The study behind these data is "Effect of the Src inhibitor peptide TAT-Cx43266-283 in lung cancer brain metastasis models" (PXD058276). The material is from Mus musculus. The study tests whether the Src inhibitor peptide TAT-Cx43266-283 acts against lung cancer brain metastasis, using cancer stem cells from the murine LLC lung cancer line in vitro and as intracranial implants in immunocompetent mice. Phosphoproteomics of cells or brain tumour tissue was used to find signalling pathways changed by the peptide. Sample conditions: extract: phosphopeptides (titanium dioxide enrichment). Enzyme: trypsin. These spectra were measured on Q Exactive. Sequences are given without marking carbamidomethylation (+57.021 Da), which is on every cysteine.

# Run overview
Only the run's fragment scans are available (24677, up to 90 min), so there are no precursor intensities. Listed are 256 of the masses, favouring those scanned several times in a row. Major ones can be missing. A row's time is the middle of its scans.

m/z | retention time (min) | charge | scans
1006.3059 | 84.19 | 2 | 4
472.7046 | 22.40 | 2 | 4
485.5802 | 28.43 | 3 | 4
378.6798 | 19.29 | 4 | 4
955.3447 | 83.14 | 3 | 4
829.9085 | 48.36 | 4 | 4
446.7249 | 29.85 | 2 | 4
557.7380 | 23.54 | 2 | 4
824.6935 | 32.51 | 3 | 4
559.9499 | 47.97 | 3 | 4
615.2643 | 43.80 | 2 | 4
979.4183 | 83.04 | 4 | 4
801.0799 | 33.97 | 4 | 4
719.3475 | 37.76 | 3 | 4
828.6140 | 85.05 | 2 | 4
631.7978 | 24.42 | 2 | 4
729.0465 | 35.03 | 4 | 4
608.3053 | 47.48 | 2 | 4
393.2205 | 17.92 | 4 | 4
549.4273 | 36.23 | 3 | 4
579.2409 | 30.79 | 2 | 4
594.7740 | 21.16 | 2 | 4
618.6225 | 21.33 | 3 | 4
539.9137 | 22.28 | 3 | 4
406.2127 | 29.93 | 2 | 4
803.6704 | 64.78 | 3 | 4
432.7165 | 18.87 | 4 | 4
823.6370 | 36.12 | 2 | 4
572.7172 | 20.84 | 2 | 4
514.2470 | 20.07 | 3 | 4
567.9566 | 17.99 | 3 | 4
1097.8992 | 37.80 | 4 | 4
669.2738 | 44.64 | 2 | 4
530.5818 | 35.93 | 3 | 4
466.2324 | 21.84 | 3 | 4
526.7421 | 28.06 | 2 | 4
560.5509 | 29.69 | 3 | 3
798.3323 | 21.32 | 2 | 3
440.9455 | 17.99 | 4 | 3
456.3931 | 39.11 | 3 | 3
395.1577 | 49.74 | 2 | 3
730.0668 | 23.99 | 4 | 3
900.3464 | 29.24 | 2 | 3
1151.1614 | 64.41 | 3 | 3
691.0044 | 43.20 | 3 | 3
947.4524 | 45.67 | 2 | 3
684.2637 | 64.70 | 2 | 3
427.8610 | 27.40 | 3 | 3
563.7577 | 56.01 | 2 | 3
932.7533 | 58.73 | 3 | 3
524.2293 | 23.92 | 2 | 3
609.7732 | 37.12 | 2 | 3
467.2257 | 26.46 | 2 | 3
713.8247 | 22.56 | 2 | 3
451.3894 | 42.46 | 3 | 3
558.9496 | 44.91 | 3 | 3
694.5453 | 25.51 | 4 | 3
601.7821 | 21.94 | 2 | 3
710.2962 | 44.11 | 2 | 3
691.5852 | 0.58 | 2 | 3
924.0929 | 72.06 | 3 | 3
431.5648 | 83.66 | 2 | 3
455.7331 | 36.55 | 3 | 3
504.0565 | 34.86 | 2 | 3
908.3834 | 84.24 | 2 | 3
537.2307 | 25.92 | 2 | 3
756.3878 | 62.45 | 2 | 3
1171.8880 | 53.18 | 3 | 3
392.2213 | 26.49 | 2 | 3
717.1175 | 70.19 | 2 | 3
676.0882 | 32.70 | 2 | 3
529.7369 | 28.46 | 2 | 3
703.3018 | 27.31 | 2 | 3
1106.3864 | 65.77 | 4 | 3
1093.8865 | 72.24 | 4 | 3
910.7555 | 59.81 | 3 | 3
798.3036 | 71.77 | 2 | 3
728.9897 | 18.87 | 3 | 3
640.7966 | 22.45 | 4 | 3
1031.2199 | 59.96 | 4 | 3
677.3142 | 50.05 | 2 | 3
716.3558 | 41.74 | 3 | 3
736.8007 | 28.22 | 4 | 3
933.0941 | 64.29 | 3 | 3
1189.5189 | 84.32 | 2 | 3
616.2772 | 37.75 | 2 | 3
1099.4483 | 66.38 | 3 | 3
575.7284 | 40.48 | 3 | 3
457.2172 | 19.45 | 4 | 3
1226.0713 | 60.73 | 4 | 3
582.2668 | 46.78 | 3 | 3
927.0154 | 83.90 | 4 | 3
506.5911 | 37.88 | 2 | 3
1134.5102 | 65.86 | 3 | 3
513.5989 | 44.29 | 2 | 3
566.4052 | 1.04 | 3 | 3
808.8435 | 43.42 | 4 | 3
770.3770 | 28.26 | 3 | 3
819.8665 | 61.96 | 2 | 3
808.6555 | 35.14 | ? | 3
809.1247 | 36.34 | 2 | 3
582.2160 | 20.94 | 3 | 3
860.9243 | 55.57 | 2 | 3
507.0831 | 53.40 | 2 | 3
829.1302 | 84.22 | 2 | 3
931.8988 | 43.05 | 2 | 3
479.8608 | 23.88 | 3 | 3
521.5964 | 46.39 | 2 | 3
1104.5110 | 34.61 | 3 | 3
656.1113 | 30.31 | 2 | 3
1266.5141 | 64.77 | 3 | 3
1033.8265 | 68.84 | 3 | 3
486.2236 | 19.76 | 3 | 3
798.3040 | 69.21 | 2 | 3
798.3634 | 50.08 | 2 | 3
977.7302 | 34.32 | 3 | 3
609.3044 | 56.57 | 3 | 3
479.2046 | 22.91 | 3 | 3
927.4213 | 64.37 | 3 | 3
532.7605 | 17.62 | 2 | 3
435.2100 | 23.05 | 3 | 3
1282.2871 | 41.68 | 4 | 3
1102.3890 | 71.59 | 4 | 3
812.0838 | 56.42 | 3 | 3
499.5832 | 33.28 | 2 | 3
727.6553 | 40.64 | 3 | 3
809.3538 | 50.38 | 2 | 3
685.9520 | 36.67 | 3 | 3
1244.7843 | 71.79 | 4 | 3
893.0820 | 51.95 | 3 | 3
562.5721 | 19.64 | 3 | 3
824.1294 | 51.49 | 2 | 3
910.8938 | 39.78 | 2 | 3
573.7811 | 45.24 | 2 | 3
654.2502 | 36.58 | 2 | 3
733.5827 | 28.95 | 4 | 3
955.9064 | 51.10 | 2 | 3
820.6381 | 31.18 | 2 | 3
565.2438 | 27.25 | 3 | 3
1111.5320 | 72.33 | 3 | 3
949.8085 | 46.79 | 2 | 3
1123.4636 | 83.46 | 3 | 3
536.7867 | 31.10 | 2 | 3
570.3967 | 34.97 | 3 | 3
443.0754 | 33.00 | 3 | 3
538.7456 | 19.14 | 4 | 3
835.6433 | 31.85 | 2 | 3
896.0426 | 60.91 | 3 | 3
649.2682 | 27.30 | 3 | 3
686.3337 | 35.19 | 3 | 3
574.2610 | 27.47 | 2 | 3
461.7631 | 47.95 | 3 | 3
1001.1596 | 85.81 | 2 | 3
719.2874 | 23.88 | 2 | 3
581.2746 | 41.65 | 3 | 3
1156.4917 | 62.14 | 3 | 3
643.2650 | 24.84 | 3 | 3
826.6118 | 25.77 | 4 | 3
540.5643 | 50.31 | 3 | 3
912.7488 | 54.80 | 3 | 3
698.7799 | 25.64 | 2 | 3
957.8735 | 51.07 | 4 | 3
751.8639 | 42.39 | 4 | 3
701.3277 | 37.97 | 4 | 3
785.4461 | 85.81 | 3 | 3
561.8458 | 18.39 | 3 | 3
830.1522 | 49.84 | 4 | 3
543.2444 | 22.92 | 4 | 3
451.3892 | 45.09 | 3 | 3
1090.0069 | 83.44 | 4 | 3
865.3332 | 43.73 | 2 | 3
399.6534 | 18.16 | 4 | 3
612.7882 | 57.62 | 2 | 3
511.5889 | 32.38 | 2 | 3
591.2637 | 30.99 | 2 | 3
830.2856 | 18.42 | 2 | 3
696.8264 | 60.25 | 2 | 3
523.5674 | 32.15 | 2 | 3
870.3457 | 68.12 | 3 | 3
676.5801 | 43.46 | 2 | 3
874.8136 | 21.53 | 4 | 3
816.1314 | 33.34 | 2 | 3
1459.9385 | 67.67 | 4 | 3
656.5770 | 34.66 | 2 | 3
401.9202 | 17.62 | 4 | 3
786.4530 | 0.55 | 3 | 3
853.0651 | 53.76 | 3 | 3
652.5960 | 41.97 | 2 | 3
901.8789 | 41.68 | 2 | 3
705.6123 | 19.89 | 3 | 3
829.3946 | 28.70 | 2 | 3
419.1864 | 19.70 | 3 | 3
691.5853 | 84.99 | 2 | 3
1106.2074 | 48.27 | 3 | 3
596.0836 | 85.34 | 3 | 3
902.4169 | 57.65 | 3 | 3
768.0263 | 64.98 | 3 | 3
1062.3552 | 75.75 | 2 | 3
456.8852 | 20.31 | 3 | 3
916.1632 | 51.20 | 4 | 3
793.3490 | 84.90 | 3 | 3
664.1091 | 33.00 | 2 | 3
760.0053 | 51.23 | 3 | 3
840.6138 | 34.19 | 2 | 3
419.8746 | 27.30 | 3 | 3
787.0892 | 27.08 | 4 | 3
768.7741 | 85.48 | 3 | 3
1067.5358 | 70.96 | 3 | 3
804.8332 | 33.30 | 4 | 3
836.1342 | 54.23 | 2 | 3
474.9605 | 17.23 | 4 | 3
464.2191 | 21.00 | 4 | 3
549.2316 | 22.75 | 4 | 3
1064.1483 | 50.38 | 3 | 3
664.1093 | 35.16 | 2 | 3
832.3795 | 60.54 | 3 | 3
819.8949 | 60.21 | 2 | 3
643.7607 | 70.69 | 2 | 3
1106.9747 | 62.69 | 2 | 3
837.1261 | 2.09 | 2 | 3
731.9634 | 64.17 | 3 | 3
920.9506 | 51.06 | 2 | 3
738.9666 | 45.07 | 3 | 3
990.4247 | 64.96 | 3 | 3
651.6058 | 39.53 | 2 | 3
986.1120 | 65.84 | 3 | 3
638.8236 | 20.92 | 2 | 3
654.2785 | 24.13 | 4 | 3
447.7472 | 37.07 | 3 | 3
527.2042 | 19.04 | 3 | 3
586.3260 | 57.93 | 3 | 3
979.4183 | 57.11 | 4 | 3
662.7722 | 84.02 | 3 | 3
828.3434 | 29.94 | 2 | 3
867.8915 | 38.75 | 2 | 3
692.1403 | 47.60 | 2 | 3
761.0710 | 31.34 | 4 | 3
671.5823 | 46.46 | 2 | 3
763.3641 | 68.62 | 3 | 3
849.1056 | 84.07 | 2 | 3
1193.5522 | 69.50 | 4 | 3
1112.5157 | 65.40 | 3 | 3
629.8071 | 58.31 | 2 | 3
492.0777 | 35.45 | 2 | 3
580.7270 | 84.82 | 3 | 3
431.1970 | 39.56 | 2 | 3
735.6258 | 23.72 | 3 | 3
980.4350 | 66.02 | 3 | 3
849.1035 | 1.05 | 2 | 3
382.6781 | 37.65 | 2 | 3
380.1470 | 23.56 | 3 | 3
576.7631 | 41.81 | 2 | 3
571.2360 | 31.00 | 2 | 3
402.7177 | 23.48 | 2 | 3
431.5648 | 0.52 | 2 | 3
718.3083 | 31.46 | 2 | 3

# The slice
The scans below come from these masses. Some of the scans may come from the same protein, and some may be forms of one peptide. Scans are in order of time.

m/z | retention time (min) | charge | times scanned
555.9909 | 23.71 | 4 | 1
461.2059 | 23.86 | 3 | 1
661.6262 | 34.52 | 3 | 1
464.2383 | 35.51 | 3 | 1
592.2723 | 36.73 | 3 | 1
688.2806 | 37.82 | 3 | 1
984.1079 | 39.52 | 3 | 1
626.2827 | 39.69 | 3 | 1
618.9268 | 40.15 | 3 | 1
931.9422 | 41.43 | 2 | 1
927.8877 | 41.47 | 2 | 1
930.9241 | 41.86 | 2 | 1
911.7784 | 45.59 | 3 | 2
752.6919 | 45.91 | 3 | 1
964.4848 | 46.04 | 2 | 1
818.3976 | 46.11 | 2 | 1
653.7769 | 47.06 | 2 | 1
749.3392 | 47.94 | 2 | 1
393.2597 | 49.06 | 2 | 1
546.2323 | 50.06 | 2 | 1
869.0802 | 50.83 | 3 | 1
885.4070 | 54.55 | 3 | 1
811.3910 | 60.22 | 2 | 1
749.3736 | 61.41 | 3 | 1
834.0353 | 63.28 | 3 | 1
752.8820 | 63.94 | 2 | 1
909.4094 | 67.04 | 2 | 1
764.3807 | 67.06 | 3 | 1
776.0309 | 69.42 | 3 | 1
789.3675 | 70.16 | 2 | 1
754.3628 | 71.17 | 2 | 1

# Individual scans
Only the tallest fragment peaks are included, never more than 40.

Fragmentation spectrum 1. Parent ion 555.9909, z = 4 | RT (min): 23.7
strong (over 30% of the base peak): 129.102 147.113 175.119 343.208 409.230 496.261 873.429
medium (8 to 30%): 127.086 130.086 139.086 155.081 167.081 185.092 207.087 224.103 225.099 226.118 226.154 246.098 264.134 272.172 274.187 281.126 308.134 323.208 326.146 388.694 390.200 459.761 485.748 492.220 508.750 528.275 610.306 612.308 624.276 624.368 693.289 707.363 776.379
Candidates, best first:
  HSTPSNSSNPSGPPS[Phospho]PNSPHR (confidence 99%)
From: Serine/threonine-protein kinase MRCK beta (Cdc42bpb, Q7TT50)
Peaks accounted for: 175.119 = y1; 873.429 = y8-H3PO4; 409.230 = y3; 496.261 = y4; 707.363 = y6; 127.086 = internal-GP-CO; 225.099 = b2; 167.081 = internal-PS-H2O; 155.081 = internal-GP; 485.748 = y9-H3PO4^2; 326.146 = b3; 207.087 = b2-H2O; 185.092 = internal-PS; 610.306 = y5; 388.694 = y7-H3PO4^2; 308.134 = b3-H2O; 693.289 = b7-H2O; 492.220 = b5-H2O; 776.379 = y7-H3PO4; 624.276 = b6

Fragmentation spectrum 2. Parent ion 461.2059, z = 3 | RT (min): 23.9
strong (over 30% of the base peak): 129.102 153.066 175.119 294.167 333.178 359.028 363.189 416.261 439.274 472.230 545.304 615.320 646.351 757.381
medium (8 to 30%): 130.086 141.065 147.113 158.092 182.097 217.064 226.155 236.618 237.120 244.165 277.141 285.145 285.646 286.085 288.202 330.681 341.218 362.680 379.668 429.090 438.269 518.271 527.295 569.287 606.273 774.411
Candidates, best first:
  RHS[Phospho]M[Oxidation]QTEQIR (confidence 99%)
From: Ankyrin repeat domain 34A (Ankrd34a, B2RW11)
Peaks accounted for: 294.167 = b2; 646.351 = y5; 175.119 = y1; 545.304 = y4; 416.261 = y3; 757.381 = y6-NH3; 363.189 = b3-H3PO4; 182.097 = b3-H3PO4^2; 288.202 = y2; 527.295 = y4-H2O; 277.141 = b2-NH3; 774.411 = y6; 158.092 = y1-NH3

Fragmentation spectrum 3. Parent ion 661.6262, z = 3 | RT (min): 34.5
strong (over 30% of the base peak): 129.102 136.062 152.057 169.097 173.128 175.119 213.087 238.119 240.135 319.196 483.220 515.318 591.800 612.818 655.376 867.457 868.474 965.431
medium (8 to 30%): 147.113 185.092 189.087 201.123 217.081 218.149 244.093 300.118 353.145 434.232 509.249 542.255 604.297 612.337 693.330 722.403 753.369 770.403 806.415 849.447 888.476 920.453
Candidates, best first:
  KSHSS[Phospho]PSLNPDAS[Phospho]PVTAK (confidence 65%)
  KSHS[Phospho]SPSLNPDAS[Phospho]PVTAK (confidence 15%)
  KS[Phospho]HSSPSLNPDAS[Phospho]PVTAK (confidence 10%)
These differ only in where the modification sits.
From: PH and SEC7 domain-containing protein 3 (Psd3, Q2PFD7)
Peaks accounted for (first sequence): 867.457 = y9-H3PO4; 515.318 = y5; 655.376 = y7-H3PO4; 129.102 = y1-H2O; 483.220 = y9^2; 213.087 = internal-PD; 319.196 = y3; 965.431 = y9; 147.113 = y1; 770.403 = y8-H3PO4; 920.453 = b9-H3PO4; 185.092 = internal-PS; 509.249 = b5-H3PO4; 434.232 = y9-H3PO4^2; 806.415 = b8-H3PO4; 201.123 = y2-NH3; 218.149 = y2; 693.330 = b7-H3PO4

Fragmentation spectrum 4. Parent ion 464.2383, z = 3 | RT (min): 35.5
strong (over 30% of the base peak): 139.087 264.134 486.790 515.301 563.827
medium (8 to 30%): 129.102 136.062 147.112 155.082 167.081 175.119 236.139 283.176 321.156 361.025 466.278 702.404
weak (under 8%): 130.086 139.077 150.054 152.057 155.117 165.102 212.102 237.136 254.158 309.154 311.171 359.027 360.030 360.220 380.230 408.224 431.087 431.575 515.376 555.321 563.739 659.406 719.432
Candidates, best first:
  S[Phospho]PPGPGVPRPPPR (confidence 99%)
From: Transmembrane protein 163 (Tmem163, Q8C996)
Peaks accounted for: 563.827 = y11^2; 515.301 = y10^2; 264.134 = b3-H3PO4; 486.790 = y9^2; 702.404 = y6-NH3; 167.081 = b2-H3PO4; 466.278 = y4; 175.119 = y1; 155.082 = internal-PG; 321.156 = b4-H3PO4; 408.224 = internal-PGPGV; 431.575 = parent-H3PO4^3; 719.432 = y6; 311.171 = internal-GPGV; 360.220 = y6^2; 309.154 = internal-PGPG; 212.102 = internal-GPG

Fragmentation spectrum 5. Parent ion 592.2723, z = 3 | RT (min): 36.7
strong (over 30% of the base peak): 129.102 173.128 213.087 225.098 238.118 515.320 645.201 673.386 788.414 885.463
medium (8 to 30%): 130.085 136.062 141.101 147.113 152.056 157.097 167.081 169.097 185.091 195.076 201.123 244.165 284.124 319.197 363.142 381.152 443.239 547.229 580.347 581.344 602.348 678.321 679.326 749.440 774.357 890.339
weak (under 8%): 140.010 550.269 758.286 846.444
Candidates, best first:
  SHSS[Phospho]PSLNPDASPVTAK (confidence 75%)
  SHS[Phospho]SPSLNPDASPVTAK (confidence 25%)
These differ only in where the modification sits.
From: PH and SEC7 domain-containing protein 3 (Psd3, Q2PFD7)
Peaks accounted for (first sequence): 645.201 = b6-H2O; 515.320 = y5; 885.463 = y9; 788.414 = y8; 673.386 = y7; 129.102 = y1-H2O; 225.098 = b2; 213.087 = internal-PD; 147.113 = y1; 167.081 = internal-PS-H2O; 157.097 = internal-PS-CO; 319.197 = y3; 443.239 = y9^2; 678.321 = b7-H3PO4; 602.348 = y6; 381.152 = b4-H3PO4; 201.123 = y2-NH3; 185.091 = internal-PS; 890.339 = b8; 130.085 = y1-NH3; 284.124 = internal-PDA; 758.286 = b7-H2O

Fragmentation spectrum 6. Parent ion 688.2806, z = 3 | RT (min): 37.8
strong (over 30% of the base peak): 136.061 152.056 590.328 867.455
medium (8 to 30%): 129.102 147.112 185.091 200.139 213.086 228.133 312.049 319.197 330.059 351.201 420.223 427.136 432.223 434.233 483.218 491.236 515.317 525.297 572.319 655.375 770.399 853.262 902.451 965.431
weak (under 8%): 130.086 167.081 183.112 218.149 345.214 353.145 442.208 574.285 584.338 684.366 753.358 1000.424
Candidates, best first:
  KSHS[Phospho]S[Phospho]PSLNPDAS[Phospho]PVTAK (confidence 25%)
  KS[Phospho]HSS[Phospho]PSLNPDAS[Phospho]PVTAK (confidence 25%)
  KSHSS[Phospho]PS[Phospho]LNPDAS[Phospho]PVTAK (confidence 15%)
  KS[Phospho]HS[Phospho]SPSLNPDAS[Phospho]PVTAK (confidence 5%)
These differ only in where the modification sits.
From: PH and SEC7 domain-containing protein 3 (Psd3, Q2PFD7), if the peptide is right
Peaks accounted for (first sequence): 867.455 = y9-H3PO4; 129.102 = y1-H2O; 515.317 = y5; 655.375 = y7-H3PO4; 200.139 = y2-H2O; 483.218 = y9^2; 147.112 = y1; 319.197 = y3; 770.399 = y8-H3PO4; 965.431 = y9; 434.233 = y9-H3PO4^2; 853.262 = b7-H2O; 427.136 = b7-H2O^2; 130.086 = y1-NH3; 218.149 = y2; 753.358 = y7; 584.338 = y6-H3PO4; 1000.424 = b9-H3PO4

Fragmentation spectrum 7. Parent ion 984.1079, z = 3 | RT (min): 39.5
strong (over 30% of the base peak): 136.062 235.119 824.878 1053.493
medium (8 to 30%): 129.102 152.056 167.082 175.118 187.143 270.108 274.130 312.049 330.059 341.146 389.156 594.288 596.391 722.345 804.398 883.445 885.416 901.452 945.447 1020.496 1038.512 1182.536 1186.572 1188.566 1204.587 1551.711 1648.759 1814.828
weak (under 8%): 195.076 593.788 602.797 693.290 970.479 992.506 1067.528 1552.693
Candidates, best first:
  HPGDAPVLNHPS[Phospho]PPGSQEPAYQGSTSSR (confidence 90%)
From: Rho guanine nucleotide exchange factor 11 (Arhgef11, Q68FM7)
Peaks accounted for: 235.119 = b2; 1053.493 = y10; 824.878 = y16^2; 1648.759 = y16; 594.288 = y6; 901.452 = b9; 1551.711 = y15; 1020.496 = b10-H2O; 175.118 = y1; 1038.512 = b10; 274.130 = b3-H2O; 270.108 = internal-PGD; 722.345 = y7; 341.146 = internal-PGDA; 1182.536 = y11; 1814.828 = y18-H3PO4; 885.416 = y8; 389.156 = b4-H2O; 1204.587 = b12-H3PO4; 883.445 = b9-H2O; 602.797 = b12-H3PO4^2

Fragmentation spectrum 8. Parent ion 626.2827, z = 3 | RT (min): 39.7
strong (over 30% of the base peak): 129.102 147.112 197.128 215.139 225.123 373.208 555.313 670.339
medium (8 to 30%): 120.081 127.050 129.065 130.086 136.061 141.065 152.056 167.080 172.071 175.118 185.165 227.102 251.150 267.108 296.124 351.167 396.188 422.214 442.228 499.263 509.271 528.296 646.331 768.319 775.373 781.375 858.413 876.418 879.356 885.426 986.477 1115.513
Candidates, best first: unidentified

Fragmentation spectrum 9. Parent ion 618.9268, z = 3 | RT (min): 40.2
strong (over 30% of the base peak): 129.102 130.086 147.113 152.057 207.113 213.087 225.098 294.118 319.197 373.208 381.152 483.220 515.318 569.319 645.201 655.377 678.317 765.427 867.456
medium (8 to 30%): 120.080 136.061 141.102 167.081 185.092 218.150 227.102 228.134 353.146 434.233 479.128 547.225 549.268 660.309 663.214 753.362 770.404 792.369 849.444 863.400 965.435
Candidates, best first:
  SHS[Phospho]SPSLNPDAS[Phospho]PVTAK (confidence 50%)
  SHSS[Phospho]PSLNPDAS[Phospho]PVTAK (confidence 45%)
These differ only in where the modification sits.
From: PH and SEC7 domain-containing protein 3 (Psd3, Q2PFD7)
Peaks accounted for (first sequence): 867.456 = y9-H3PO4; 515.318 = y5; 225.098 = b2; 129.102 = y1-H2O; 655.377 = y7-H3PO4; 147.113 = y1; 381.152 = b4-H3PO4; 213.087 = internal-PD; 645.201 = b6-H2O; 483.220 = y9^2; 319.197 = y3; 130.086 = y1-NH3; 678.317 = b7-H3PO4; 294.118 = b3-H3PO4; 965.435 = y9; 770.404 = y8-H3PO4; 663.214 = b6; 434.233 = y9-H3PO4^2; 218.150 = y2; 792.369 = b8-H3PO4; 167.081 = internal-SP-H2O; 479.128 = b4; 185.092 = internal-SP; 228.134 = internal-LN

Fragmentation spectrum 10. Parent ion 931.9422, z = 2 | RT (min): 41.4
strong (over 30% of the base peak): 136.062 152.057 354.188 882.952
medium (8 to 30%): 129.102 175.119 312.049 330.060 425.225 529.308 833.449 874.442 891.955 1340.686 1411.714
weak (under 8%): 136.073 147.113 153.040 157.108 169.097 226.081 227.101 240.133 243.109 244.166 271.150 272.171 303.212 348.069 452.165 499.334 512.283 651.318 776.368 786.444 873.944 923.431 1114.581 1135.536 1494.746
Candidates, best first:
  RNT[Phospho]APEAQESGLPSGLR (confidence 90%)
From: Ankyrin repeat domain 34A (Ankrd34a, B2RW11)
Peaks accounted for: 882.952 = parent-H3PO4^2; 354.188 = b3-H3PO4; 425.225 = b4-H3PO4; 1411.714 = y14; 1340.686 = y13; 175.119 = y1; 529.308 = y5; 786.444 = y8; 271.150 = b2; 512.283 = y5-NH3; 227.101 = internal-PE; 169.097 = internal-AP; 1114.581 = y11; 1494.746 = y15-H3PO4; 923.431 = parent-NH3^2; 452.165 = b3; 157.108 = y1-H2O; 651.318 = b6-H3PO4

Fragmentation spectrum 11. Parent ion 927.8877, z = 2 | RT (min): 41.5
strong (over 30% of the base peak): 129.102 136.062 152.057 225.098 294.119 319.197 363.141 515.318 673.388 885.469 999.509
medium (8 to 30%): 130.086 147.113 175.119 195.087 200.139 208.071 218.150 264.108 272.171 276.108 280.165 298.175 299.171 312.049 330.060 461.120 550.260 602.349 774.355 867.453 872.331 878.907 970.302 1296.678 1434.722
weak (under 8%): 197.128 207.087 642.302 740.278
Candidates, best first:
  SHS[Phospho]S[Phospho]PSLNPDASPVTAK (confidence 98%)
From: PH and SEC7 domain-containing protein 3 (Psd3, Q2PFD7)
Peaks accounted for: 225.098 = b2; 885.469 = y9; 515.318 = y5; 319.197 = y3; 129.102 = y1-H2O; 999.509 = y10; 673.388 = y7; 294.119 = b3-H3PO4; 1296.678 = y13; 602.349 = y6; 147.113 = y1; 970.302 = b8; 218.150 = y2; 130.086 = y1-NH3; 461.120 = b4-H3PO4; 872.331 = b8-H3PO4; 280.165 = internal-PSL-H2O; 867.453 = y9-H2O; 200.139 = y2-H2O; 298.175 = internal-PSL; 197.128 = internal-PV; 207.087 = b2-H2O

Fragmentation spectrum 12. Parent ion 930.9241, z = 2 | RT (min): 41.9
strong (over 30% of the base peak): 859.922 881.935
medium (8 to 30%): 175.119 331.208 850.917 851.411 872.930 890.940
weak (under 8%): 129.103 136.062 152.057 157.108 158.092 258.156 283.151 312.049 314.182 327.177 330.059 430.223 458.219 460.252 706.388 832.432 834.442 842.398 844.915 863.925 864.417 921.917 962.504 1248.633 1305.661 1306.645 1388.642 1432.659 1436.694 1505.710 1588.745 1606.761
Candidates, best first:
  RTS[Phospho]MGGTQQQFVEGVR (confidence 98%)
From: Catenin beta-1 (Ctnnb1, Q02248)
Peaks accounted for: 881.935 = parent-H3PO4^2; 331.208 = y3; 175.119 = y1; 327.177 = b3-H3PO4; 1436.694 = y13; 458.219 = b4-H3PO4; 1305.661 = y12; 258.156 = b2; 1432.659 = b13-H3PO4; 1505.710 = y14-H3PO4; 921.917 = parent-H2O^2; 158.092 = y1-NH3; 1248.633 = y11; 460.252 = y4; 1606.761 = y15-H3PO4; 314.182 = y3-NH3; 962.504 = y8; 1588.745 = b15-H3PO4; 706.388 = y6; 834.442 = y7; 157.108 = y1-H2O

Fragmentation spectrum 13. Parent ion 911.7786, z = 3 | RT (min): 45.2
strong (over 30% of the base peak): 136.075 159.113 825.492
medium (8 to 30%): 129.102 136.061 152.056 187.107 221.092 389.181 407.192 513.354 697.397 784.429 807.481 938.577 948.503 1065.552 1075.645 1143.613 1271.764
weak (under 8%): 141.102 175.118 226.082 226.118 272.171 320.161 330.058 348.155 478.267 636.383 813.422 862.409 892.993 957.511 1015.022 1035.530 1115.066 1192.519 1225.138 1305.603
Candidates, best first:
  SVYGVTDETQSQS[Phospho]PVHIPSQPIRK (confidence 75%)
  SVYGVTDETQS[Phospho]QSPVHIPSQPIRK (confidence 15%)
  SVYGVTDET[Phospho]QSQSPVHIPSQPIRK (confidence 5%)
These differ only in where the modification sits.
From: Regulator of G-protein signaling 6 (Rgs6, Q9Z2H2)
Peaks accounted for (first sequence): 825.492 = y7; 159.113 = a2; 136.075 = imm. Y; 221.092 = internal-YG; 187.107 = b2; 807.481 = y7-H2O; 1271.764 = y11; 938.577 = y8; 1065.552 = y19-H3PO4^2; 129.102 = y1-H2O; 513.354 = y4; 407.192 = b4; 389.181 = b4-H2O; 1075.645 = y9; 320.161 = internal-VYG; 226.118 = internal-QP; 957.511 = y17-H3PO4^2; 892.993 = y16-H3PO4^2; 1015.022 = y18-H3PO4^2; 1225.138 = y22-H3PO4^2; 636.383 = y11^2

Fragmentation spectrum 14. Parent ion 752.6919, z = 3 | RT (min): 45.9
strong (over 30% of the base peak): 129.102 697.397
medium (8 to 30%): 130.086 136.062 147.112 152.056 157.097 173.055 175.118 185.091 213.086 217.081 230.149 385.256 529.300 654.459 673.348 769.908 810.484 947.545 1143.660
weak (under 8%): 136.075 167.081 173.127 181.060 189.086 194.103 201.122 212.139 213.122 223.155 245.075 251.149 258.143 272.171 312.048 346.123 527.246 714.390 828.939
Candidates, best first:
  GVTDETQSQS[Phospho]PVHIPSQPIR (confidence 80%)
  GVTDETQS[Phospho]QSPVHIPSQPIR (confidence 15%)
These differ only in where the modification sits.
From: Regulator of G-protein signaling 6 (Rgs6, Q9Z2H2)
Peaks accounted for (first sequence): 129.102 = a2; 697.397 = y6; 157.097 = b2; 217.081 = internal-TD; 810.484 = y7; 175.118 = y1; 947.545 = y8; 1143.660 = y10; 185.091 = internal-PS; 385.256 = y3; 230.149 = a3; 189.086 = internal-TD-CO; 714.390 = y13-H3PO4^2; 167.081 = internal-PS-H2O; 245.075 = internal-DE; 258.143 = b3; 173.127 = internal-VT-CO; 346.123 = internal-TDE; 828.939 = y15-H3PO4^2; 201.122 = internal-VT; 251.149 = internal-HI; 223.155 = internal-HI-CO

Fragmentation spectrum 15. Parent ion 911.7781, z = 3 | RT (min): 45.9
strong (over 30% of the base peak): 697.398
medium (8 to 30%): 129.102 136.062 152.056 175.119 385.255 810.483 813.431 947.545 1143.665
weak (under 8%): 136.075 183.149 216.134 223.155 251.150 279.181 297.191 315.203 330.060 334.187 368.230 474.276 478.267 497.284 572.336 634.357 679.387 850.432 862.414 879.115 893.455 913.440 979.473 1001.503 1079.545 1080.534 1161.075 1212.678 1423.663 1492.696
Candidates, best first:
  KSVYGVTDETQSQS[Phospho]PVHIPSQPIR (confidence 95%)
From: Regulator of G-protein signaling 6 (Rgs6, Q9Z2H2)
Peaks accounted for: 697.398 = y6; 810.483 = y7; 1143.665 = y10; 947.545 = y8; 175.119 = y1; 385.255 = y3; 634.357 = b6; 251.150 = internal-HI; 297.191 = b3-H2O; 223.155 = internal-HI-CO; 879.115 = parent-H3PO4^3; 478.267 = b4; 1161.075 = y21-H3PO4^2; 1001.503 = y18-H3PO4^2; 315.203 = b3; 136.075 = imm. Y; 572.336 = y10^2; 913.440 = b17-H3PO4^2; 334.187 = internal-PVH; 216.134 = b2; 679.387 = y6-H2O; 474.276 = y8^2; 1212.678 = y11-H3PO4; 850.432 = b8; 979.473 = b9; 1423.663 = b13; 368.230 = y3-NH3; 1079.545 = y20-H3PO4^2; 1492.696 = b14-H3PO4

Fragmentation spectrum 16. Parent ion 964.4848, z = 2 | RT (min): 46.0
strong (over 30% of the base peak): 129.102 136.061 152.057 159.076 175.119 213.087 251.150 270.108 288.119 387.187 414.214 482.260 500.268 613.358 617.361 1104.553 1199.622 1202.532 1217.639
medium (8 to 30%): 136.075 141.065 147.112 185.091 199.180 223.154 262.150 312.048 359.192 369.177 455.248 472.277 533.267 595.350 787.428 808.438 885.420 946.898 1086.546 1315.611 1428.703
Candidates, best first:
  GTEVIIITTDTS[Phospho]PSGTKK (confidence 90%)
  GTEVIIITTDT[Phospho]SPSGTKK (confidence 10%)
These differ only in where the modification sits.
From: Ankyrin repeat domain 34A (Ankrd34a, B2RW11)
Peaks accounted for (first sequence): 270.108 = b3-H2O; 387.187 = b4; 288.119 = b3; 129.102 = y1-H2O; 500.268 = b5; 617.361 = y6; 1104.553 = y11-H3PO4; 613.358 = b6; 159.076 = b2; 482.260 = b5-H2O; 1202.532 = y11; 1217.639 = y12-H3PO4; 787.428 = y8-H3PO4; 141.065 = b2-H2O; 472.277 = a5; 359.192 = a4; 595.350 = b6-H2O; 1315.611 = y12; 1428.703 = y13; 369.177 = b4-H2O; 185.091 = internal-PS; 147.112 = y1

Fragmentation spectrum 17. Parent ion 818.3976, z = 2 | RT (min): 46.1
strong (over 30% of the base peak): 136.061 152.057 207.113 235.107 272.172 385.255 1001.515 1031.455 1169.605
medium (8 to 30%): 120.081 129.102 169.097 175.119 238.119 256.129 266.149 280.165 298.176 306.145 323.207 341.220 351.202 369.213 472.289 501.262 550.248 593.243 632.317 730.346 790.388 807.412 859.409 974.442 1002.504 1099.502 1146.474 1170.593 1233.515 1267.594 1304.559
Candidates, best first:
  APSLPAPPPSGAPGS[Phospho]PR (confidence 99%)
From: Ankyrin repeat domain 34A (Ankrd34a, B2RW11)
Peaks accounted for: 272.172 = y2; 1001.515 = y11-H3PO4; 1169.605 = y13-H3PO4; 238.119 = b3-H2O; 256.129 = b3; 175.119 = y1; 501.262 = y11-H3PO4^2; 169.097 = b2; 341.220 = a4; 1099.502 = y11; 369.213 = b4; 550.248 = y11^2; 1267.594 = y13; 280.165 = internal-PSL-H2O; 351.202 = b4-H2O; 298.176 = internal-PSL; 266.149 = internal-PAP; 593.243 = y5; 807.412 = y9-H3PO4

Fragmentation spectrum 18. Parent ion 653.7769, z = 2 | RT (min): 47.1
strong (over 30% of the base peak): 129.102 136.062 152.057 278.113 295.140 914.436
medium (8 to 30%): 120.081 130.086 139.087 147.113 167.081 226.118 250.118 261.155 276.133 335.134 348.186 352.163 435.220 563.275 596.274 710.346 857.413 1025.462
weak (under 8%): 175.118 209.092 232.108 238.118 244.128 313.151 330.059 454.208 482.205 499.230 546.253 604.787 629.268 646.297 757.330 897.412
Candidates, best first:
  S[Phospho]PQGFFQSSNK (confidence 99%)
From: Transcriptional repressor NF-X1 (Nfx1, B1AY10)
Peaks accounted for: 295.140 = b3-H3PO4; 914.436 = y8; 129.102 = y1-H2O; 435.220 = y4; 226.118 = internal-PQ; 120.081 = imm. F; 710.346 = y6; 147.113 = y1; 167.081 = b2-H3PO4; 261.155 = y2; 348.186 = y3; 352.163 = b4-H3PO4; 857.413 = y7; 276.133 = internal-FQ; 130.086 = y1-NH3; 563.275 = y5; 1025.462 = y9-NH3; 244.128 = y2-NH3; 546.253 = y5-NH3; 499.230 = b5-H3PO4; 604.787 = parent-H3PO4^2; 646.297 = b6-H3PO4; 897.412 = y8-NH3

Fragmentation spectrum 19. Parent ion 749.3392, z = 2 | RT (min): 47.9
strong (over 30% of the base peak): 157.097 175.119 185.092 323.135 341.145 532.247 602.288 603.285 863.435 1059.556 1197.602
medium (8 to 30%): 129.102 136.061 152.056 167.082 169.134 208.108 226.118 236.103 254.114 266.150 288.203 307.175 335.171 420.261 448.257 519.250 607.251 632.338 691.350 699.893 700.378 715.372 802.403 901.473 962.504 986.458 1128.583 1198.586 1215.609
Candidates, best first: none found

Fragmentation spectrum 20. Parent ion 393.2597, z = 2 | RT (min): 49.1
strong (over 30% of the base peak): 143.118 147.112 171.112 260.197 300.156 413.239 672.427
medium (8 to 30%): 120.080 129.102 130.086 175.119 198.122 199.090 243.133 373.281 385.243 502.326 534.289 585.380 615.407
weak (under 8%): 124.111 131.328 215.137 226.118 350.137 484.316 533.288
Candidates, best first:
  IGIEIIK (confidence 98%)
From: 60 kDa heat shock protein, mitochondrial (Hspd1, P63038)
Peaks accounted for: 672.427 = y6; 300.156 = internal-GIE; 413.239 = b4; 171.112 = b2; 143.118 = a2; 260.197 = y2; 147.112 = y1; 243.133 = internal-IE; 129.102 = y1-H2O; 130.086 = y1-NH3; 373.281 = y3; 615.407 = y5; 385.243 = a4; 502.326 = y4; 484.316 = y4-H2O; 215.137 = internal-IE-CO

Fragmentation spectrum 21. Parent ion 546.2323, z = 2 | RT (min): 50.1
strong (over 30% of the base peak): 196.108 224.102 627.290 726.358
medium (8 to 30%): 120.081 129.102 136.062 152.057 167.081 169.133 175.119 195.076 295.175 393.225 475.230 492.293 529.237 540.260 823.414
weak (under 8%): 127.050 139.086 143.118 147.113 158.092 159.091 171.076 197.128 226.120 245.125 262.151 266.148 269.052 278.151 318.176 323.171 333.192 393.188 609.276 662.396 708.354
Candidates, best first:
  TS[Phospho]PVSFMSR (confidence 95%)
  T[Phospho]SPVSFMSR (confidence 5%)
These differ only in where the modification sits.
From: Spectrin beta chain, erythrocytic (Sptb, P15508)
Peaks accounted for (first sequence): 627.290 = y5; 726.358 = y6; 175.119 = y1; 540.260 = y4; 823.414 = y7; 120.081 = imm. F; 169.133 = internal-PV-CO; 393.188 = y3; 262.151 = y2; 171.076 = b2-H3PO4; 708.354 = y6-H2O; 609.276 = y5-H2O; 269.052 = b2; 158.092 = y1-NH3; 197.128 = internal-PV; 245.125 = y2-NH3

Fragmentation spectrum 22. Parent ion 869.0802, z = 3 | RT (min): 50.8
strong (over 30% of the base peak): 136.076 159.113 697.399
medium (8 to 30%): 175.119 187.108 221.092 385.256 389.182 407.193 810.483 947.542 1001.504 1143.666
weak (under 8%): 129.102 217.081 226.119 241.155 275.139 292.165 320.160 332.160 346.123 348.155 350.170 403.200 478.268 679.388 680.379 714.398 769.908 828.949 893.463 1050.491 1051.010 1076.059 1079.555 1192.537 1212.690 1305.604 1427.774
Compared with scan 15, the neutral mass is about 128.09 Da lighter. Recurring here: scan 15's y1, y3, y6, y7, y8 and y10. Shifted by that mass: scan 15's b3 to 187.108 (b2 here), b4 to 350.170 (b3 here).
Candidates, best first:
  SVYGVTDETQSQS[Phospho]PVHIPSQPIR (confidence 95%)
From: Regulator of G-protein signaling 6 (Rgs6, Q9Z2H2)
Peaks accounted for: 697.399 = y6; 136.076 = imm. Y; 159.113 = a2; 810.483 = y7; 1143.666 = y10; 947.542 = y8; 187.108 = b2; 221.092 = internal-YG; 385.256 = y3; 389.182 = b4-H2O; 407.193 = b4; 1001.504 = y18-H3PO4^2; 175.119 = y1; 320.160 = internal-VYG; 828.949 = y15-H3PO4^2; 1427.774 = y13-H3PO4; 1212.690 = y11-H3PO4; 332.160 = b3-H2O; 1079.555 = y20-H3PO4^2; 714.398 = y13-H3PO4^2; 217.081 = internal-TD; 292.165 = y5-NH3^2; 679.388 = y6-H2O; 350.170 = b3; 226.119 = internal-QP; 1050.491 = y18^2; 680.379 = y6-NH3; 893.463 = y16-H3PO4^2; 346.123 = internal-TDE

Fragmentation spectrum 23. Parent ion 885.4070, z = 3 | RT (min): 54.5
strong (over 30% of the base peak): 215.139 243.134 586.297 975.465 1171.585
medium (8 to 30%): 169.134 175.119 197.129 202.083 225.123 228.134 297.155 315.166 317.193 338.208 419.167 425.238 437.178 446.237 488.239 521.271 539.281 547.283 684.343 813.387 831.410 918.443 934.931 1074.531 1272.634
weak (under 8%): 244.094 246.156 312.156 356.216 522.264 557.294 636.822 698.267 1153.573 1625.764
Candidates, best first:
  ELLNSLGGESS[Phospho]GGTTPVGSFHTEAAR (confidence 45%)
  ELLNSLGGES[Phospho]SGGTTPVGSFHTEAAR (confidence 45%)
  ELLNSLGGESSGGT[Phospho]TPVGSFHTEAAR (confidence 5%)
These differ only in where the modification sits.
From: Rho guanine nucleotide exchange factor 11 (Arhgef11, Q68FM7)
Peaks accounted for (first sequence): 1171.585 = y11; 975.465 = y9; 215.139 = a2; 243.134 = b2; 586.297 = y11^2; 547.283 = y5; 684.343 = y6; 228.134 = internal-LN; 539.281 = b5-H2O; 197.129 = internal-PV; 175.119 = y1; 315.166 = internal-LNS; 297.155 = internal-LNS-H2O; 831.410 = y7; 317.193 = y3; 1272.634 = y12; 918.443 = y8; 202.083 = internal-NS; 169.134 = internal-PV-CO; 446.237 = y4; 338.208 = b3-H2O; 1074.531 = y10; 225.123 = b2-H2O; 488.239 = y9^2; 1153.573 = y11-H2O; 636.822 = y12^2; 244.094 = internal-GGE; 557.294 = b5; 246.156 = y2; 356.216 = b3

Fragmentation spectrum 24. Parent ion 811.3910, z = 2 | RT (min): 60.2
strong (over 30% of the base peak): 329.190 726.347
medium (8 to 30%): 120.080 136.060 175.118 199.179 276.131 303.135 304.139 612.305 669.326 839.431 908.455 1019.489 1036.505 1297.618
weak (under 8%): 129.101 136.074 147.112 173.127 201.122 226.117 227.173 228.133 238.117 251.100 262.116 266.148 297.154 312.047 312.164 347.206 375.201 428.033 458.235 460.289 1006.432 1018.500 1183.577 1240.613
Candidates, best first:
  LLGGFQS[Phospho]LGGPGEPGR (confidence 99%)
From: Ankyrin repeat domain 34A (Ankrd34a, B2RW11)
Peaks accounted for: 329.190 = y3; 726.347 = y8; 199.179 = a2; 612.305 = y6; 120.080 = imm. F; 908.455 = y10-H3PO4; 669.326 = y7; 839.431 = y9; 1297.618 = y14-H3PO4; 175.118 = y1; 1036.505 = y11-H3PO4; 276.131 = internal-FQ; 312.164 = y3-NH3; 375.201 = internal-LGGF; 458.235 = y4; 262.116 = internal-GGF; 227.173 = b2; 228.133 = internal-LGG; 1183.577 = y12-H3PO4; 1006.432 = y10

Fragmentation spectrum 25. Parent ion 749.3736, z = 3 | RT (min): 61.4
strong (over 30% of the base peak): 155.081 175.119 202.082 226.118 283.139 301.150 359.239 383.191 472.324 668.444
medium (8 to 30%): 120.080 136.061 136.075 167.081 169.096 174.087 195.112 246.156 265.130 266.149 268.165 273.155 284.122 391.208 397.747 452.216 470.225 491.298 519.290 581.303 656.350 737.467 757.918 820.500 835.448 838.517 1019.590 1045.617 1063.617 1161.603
Candidates, best first:
  NSVLSDPGLDSPQTS[Phospho]PVILAR (confidence 99%)
From: Rho guanine nucleotide exchange factor 11 (Arhgef11, Q68FM7)
Peaks accounted for: 301.150 = b3; 668.444 = y6; 383.191 = internal-DPGL; 359.239 = y3; 283.139 = b3-H2O; 175.119 = y1; 226.118 = internal-PQ; 472.324 = y4; 202.082 = b2; 155.081 = internal-PG; 838.517 = y8-H3PO4; 246.156 = y2; 470.225 = internal-PGLDS; 1063.617 = y10-H3PO4; 284.122 = b3-NH3; 737.467 = y7-H3PO4; 174.087 = a2; 273.155 = a3; 1161.603 = y10; 268.165 = internal-PGL; 835.448 = y7; 581.303 = y10^2

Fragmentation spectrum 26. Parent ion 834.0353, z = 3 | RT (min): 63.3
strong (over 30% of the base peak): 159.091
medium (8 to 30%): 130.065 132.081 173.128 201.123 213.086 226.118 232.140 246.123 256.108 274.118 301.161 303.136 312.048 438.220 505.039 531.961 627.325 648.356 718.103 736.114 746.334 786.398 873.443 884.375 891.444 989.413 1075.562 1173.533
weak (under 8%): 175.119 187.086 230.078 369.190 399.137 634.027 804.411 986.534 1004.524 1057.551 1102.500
Candidates, best first:
  LSWGTENLDNVALSSS[Phospho]PIHS[Phospho]GR (confidence 55%)
  LSWGTENLDNVALS[Phospho]SSPIHS[Phospho]GR (confidence 25%)
  LSWGTENLDNVALSS[Phospho]SPIHS[Phospho]GR (confidence 10%)
These differ only in where the modification sits.
From: Ankyrin 2, brain (Ank2, A0A1D5RLB2)
Peaks accounted for (first sequence): 159.091 = imm. W; 648.356 = y6-H3PO4; 438.220 = y4-H3PO4; 746.334 = y6; 301.161 = y3-H3PO4; 173.128 = a2; 232.140 = y2; 201.123 = b2; 989.413 = y9-H3PO4; 246.123 = internal-SW-CO; 274.118 = internal-SW; 1173.533 = y11-H3PO4; 256.108 = internal-SW-H2O; 399.137 = y3; 175.119 = y1; 369.190 = b3-H2O; 1102.500 = y10-H3PO4; 230.078 = internal-DN

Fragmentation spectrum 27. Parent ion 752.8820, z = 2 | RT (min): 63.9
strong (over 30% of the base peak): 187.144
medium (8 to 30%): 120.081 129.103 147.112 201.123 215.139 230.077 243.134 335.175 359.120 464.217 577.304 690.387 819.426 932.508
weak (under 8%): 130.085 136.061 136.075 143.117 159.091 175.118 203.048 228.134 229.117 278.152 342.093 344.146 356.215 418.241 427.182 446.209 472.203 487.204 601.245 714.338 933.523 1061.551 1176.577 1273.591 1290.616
Candidates, best first:
  TLNDELEIIEGMK (confidence 99%)
From: 60 kDa heat shock protein, mitochondrial (Hspd1, P63038)
Peaks accounted for: 187.144 = a2; 215.139 = b2; 577.304 = y5; 335.175 = y3; 819.426 = y7; 464.217 = y4; 932.508 = y8; 147.112 = y1; 690.387 = y6; 230.077 = internal-ND; 129.103 = y1-H2O; 359.120 = internal-NDE; 243.134 = internal-EL; 1290.616 = y11; 1061.551 = y9; 446.209 = y4-H2O; 1176.577 = y10; 130.085 = y1-NH3; 472.203 = internal-LNDE; 356.215 = internal-LEI; 487.204 = internal-DELE; 1273.591 = y11-NH3; 427.182 = b4-NH3; 278.152 = y2; 228.134 = internal-LN

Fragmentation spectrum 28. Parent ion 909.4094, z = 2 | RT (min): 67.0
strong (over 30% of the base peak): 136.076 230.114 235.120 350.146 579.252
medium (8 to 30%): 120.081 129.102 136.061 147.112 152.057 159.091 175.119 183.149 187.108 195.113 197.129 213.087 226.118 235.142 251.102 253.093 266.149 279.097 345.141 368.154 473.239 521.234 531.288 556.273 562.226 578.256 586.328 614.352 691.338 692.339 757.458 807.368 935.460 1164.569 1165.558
Candidates, best first:
  IGSTT[Phospho]NPFLDIPHDPN (confidence 40%)
  IGS[Phospho]TTNPFLDIPHDPN (confidence 25%)
  IGST[Phospho]TNPFLDIPHDPN (confidence 25%)
These differ only in where the modification sits.
From: PH and SEC7 domain-containing protein 3 (Psd3, Q2PFD7)
Peaks accounted for (first sequence): 579.252 = y5; 350.146 = internal-PHD; 230.114 = y2; 345.141 = y3; 1164.569 = y10; 556.273 = b6-H3PO4; 692.339 = y6; 213.087 = y2-NH3; 807.368 = y7; 562.226 = y5-NH3; 473.239 = internal-PFLD; 120.081 = imm. F; 586.328 = internal-PFLDI

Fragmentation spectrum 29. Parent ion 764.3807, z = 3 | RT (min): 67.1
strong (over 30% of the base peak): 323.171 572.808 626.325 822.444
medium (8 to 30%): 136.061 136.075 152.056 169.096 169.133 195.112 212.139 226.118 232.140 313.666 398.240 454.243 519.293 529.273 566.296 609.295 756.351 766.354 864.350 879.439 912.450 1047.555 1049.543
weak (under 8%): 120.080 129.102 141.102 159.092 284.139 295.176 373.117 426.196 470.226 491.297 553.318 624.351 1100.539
Candidates, best first:
  LNS[Phospho]EPWGLVAPPQPVPPAEGR (confidence 90%)
From: Ankyrin repeat domain 34A (Ankrd34a, B2RW11)
Peaks accounted for: 822.444 = y8; 626.325 = y6; 323.171 = internal-PPQ; 572.808 = y11^2; 226.118 = internal-PQ; 1047.555 = y10; 313.666 = y6^2; 232.140 = y2; 879.439 = b8-H3PO4; 766.354 = b7-H3PO4; 1049.543 = b10-H3PO4; 609.295 = y6-NH3; 519.293 = internal-PPQPV; 169.096 = internal-AP; 529.273 = y5; 195.112 = internal-PP; 454.243 = internal-PWGL; 159.092 = imm. W; 141.102 = internal-AP-CO; 284.139 = internal-PW; 426.196 = b4-H3PO4; 624.351 = internal-PWGLVA

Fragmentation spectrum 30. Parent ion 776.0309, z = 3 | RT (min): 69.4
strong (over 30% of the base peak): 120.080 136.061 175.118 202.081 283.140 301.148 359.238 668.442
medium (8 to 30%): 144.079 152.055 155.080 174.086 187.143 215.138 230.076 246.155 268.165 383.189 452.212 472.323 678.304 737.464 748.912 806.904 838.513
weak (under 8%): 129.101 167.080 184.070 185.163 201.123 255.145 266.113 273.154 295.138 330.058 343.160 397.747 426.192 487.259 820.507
Against scan 25, this peptide measures about 79.97 Da heavier. Recurring here: scan 25's b2, b3, y1, y2, y3, y4 and y6.
Candidates, best first:
  NSVLSDPGLDS[Phospho]PQTS[Phospho]PVILAR (confidence 95%)
From: Rho guanine nucleotide exchange factor 11 (Arhgef11, Q68FM7)
Peaks accounted for: 301.148 = b3; 668.442 = y6; 359.238 = y3; 175.118 = y1; 202.081 = b2; 283.140 = b3-H2O; 472.323 = y4; 383.189 = internal-DPGL; 246.155 = y2; 838.513 = y8-H3PO4; 155.080 = internal-PG; 174.086 = a2; 737.464 = y7-H3PO4; 806.904 = y15-H3PO4^2; 268.165 = internal-PGL; 184.070 = b2-H2O; 201.123 = internal-LS; 273.154 = a3

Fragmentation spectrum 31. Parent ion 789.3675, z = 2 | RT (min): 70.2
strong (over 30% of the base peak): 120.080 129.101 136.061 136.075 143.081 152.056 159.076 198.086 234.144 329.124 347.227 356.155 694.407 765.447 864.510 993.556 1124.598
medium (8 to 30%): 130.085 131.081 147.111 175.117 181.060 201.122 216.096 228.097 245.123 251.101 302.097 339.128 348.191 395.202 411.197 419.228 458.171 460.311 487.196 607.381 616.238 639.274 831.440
Candidates, best first:
  SAS[Phospho]QMEVASFLLSK (confidence 95%)
From: Cell division cycle protein 20 homolog (Cdc20, Q9JJ66)
Peaks accounted for: 120.080 = imm. F; 993.556 = y9; 765.447 = y7; 234.144 = y2; 864.510 = y8; 694.407 = y6; 347.227 = y3; 159.076 = b2; 1124.598 = y10; 356.155 = b4-H3PO4; 129.101 = y1-H2O; 228.097 = b3-H3PO4; 460.311 = y4; 147.111 = y1; 130.085 = y1-NH3; 348.191 = internal-SFL; 201.122 = internal-LS; 131.081 = a2; 487.196 = b5-H3PO4; 616.238 = b6-H3PO4; 419.228 = internal-ASFL; 607.381 = y5

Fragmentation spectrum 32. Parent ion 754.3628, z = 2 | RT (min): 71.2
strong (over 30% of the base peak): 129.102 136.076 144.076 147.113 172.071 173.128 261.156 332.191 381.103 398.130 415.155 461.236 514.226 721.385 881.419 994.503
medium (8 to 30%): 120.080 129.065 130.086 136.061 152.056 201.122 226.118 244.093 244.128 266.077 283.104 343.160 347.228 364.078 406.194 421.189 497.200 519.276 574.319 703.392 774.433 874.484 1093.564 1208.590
Candidates, best first: none found

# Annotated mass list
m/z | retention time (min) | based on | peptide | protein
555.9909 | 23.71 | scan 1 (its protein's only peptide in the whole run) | HSTPSNSSNPSGPPS[Phospho]PNSPHR | Cdc42bpb (rests on one peptide)
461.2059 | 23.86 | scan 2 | RHS[Phospho]M[Oxidation]QTEQIR | Ankrd34a
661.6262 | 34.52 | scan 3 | KSHSS[Phospho]PSLNPDAS[Phospho]PVTAK (site uncertain) | Psd3
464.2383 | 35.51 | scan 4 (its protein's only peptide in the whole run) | S[Phospho]PPGPGVPRPPPR | Tmem163 (rests on one peptide)
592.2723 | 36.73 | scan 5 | SHSS[Phospho]PSLNPDASPVTAK (site uncertain) | Psd3
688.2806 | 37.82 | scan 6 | KSHS[Phospho]S[Phospho]PSLNPDAS[Phospho]PVTAK (only a guess) | Psd3, if the peptide is right
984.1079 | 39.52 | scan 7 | HPGDAPVLNHPS[Phospho]PPGSQEPAYQGSTSSR | Arhgef11
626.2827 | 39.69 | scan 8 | unknown | -
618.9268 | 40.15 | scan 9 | SHS[Phospho]SPSLNPDAS[Phospho]PVTAK (site uncertain) | Psd3
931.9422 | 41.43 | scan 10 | RNT[Phospho]APEAQESGLPSGLR | Ankrd34a
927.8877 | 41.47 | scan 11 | SHS[Phospho]S[Phospho]PSLNPDASPVTAK | Psd3
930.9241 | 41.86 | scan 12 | RTS[Phospho]MGGTQQQFVEGVR | Ctnnb1
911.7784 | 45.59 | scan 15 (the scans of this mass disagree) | KSVYGVTDETQSQS[Phospho]PVHIPSQPIR | Rgs6
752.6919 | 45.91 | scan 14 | GVTDETQSQS[Phospho]PVHIPSQPIR (site uncertain) | Rgs6
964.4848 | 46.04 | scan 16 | GTEVIIITTDTS[Phospho]PSGTKK (site uncertain) | Ankrd34a
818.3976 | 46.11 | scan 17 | APSLPAPPPSGAPGS[Phospho]PR | Ankrd34a
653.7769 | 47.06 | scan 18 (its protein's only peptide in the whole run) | S[Phospho]PQGFFQSSNK | Nfx1 (rests on one peptide)
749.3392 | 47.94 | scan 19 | unknown | -
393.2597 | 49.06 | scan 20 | IGIEIIK | Hspd1
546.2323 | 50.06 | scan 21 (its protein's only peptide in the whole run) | TS[Phospho]PVSFMSR (site uncertain) | Sptb (rests on one peptide)
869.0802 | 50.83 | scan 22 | SVYGVTDETQSQS[Phospho]PVHIPSQPIR | Rgs6
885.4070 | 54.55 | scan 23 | ELLNSLGGESS[Phospho]GGTTPVGSFHTEAAR (site uncertain) | Arhgef11
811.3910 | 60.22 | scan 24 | LLGGFQS[Phospho]LGGPGEPGR | Ankrd34a
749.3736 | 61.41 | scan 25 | NSVLSDPGLDSPQTS[Phospho]PVILAR | Arhgef11
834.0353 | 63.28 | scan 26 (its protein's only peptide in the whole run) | LSWGTENLDNVALSSS[Phospho]PIHS[Phospho]GR (site uncertain) | Ank2 (rests on one peptide)
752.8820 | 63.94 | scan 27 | TLNDELEIIEGMK | Hspd1
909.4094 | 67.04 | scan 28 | IGSTT[Phospho]NPFLDIPHDPN (site uncertain) | Psd3
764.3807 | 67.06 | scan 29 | LNS[Phospho]EPWGLVAPPQPVPPAEGR | Ankrd34a
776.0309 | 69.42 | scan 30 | NSVLSDPGLDS[Phospho]PQTS[Phospho]PVILAR | Arhgef11
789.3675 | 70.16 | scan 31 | SAS[Phospho]QMEVASFLLSK | Cdc20
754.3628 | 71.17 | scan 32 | unknown | -

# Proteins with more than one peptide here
- Scans 2, 10, 16, 17, 24 and 29: 6 peptides of Ankyrin repeat domain 34A (Ankrd34a, B2RW11). These scans cover residues 138-155, 244-264, 313-329, 446-462 and 470-495 of its 495 residues.
- Scans 3, 5, 9, 11 and 28: 3 peptides of PH and SEC7 domain-containing protein 3 (Psd3, Q2PFD7). These scans cover residues 757-772 and 997-1014 of its 1037 residues. Scan 6 may belong here too.
- Scans 7, 23, 25 and 30: 3 peptides of Rho guanine nucleotide exchange factor 11 (Arhgef11, Q68FM7). These scans cover residues 281-301, 1114-1141 and 1478-1503 of its 1552 residues.
- Scans 13, 14, 15 and 22: 4 peptides of Regulator of G-protein signaling 6 (Rgs6, Q9Z2H2). These scans cover residues 231-255 of its 472 residues.
- Scans 20 and 27: 2 peptides of 60 kDa heat shock protein, mitochondrial (Hspd1, P63038). These scans cover residues 206-218 and 463-469 of its 573 residues.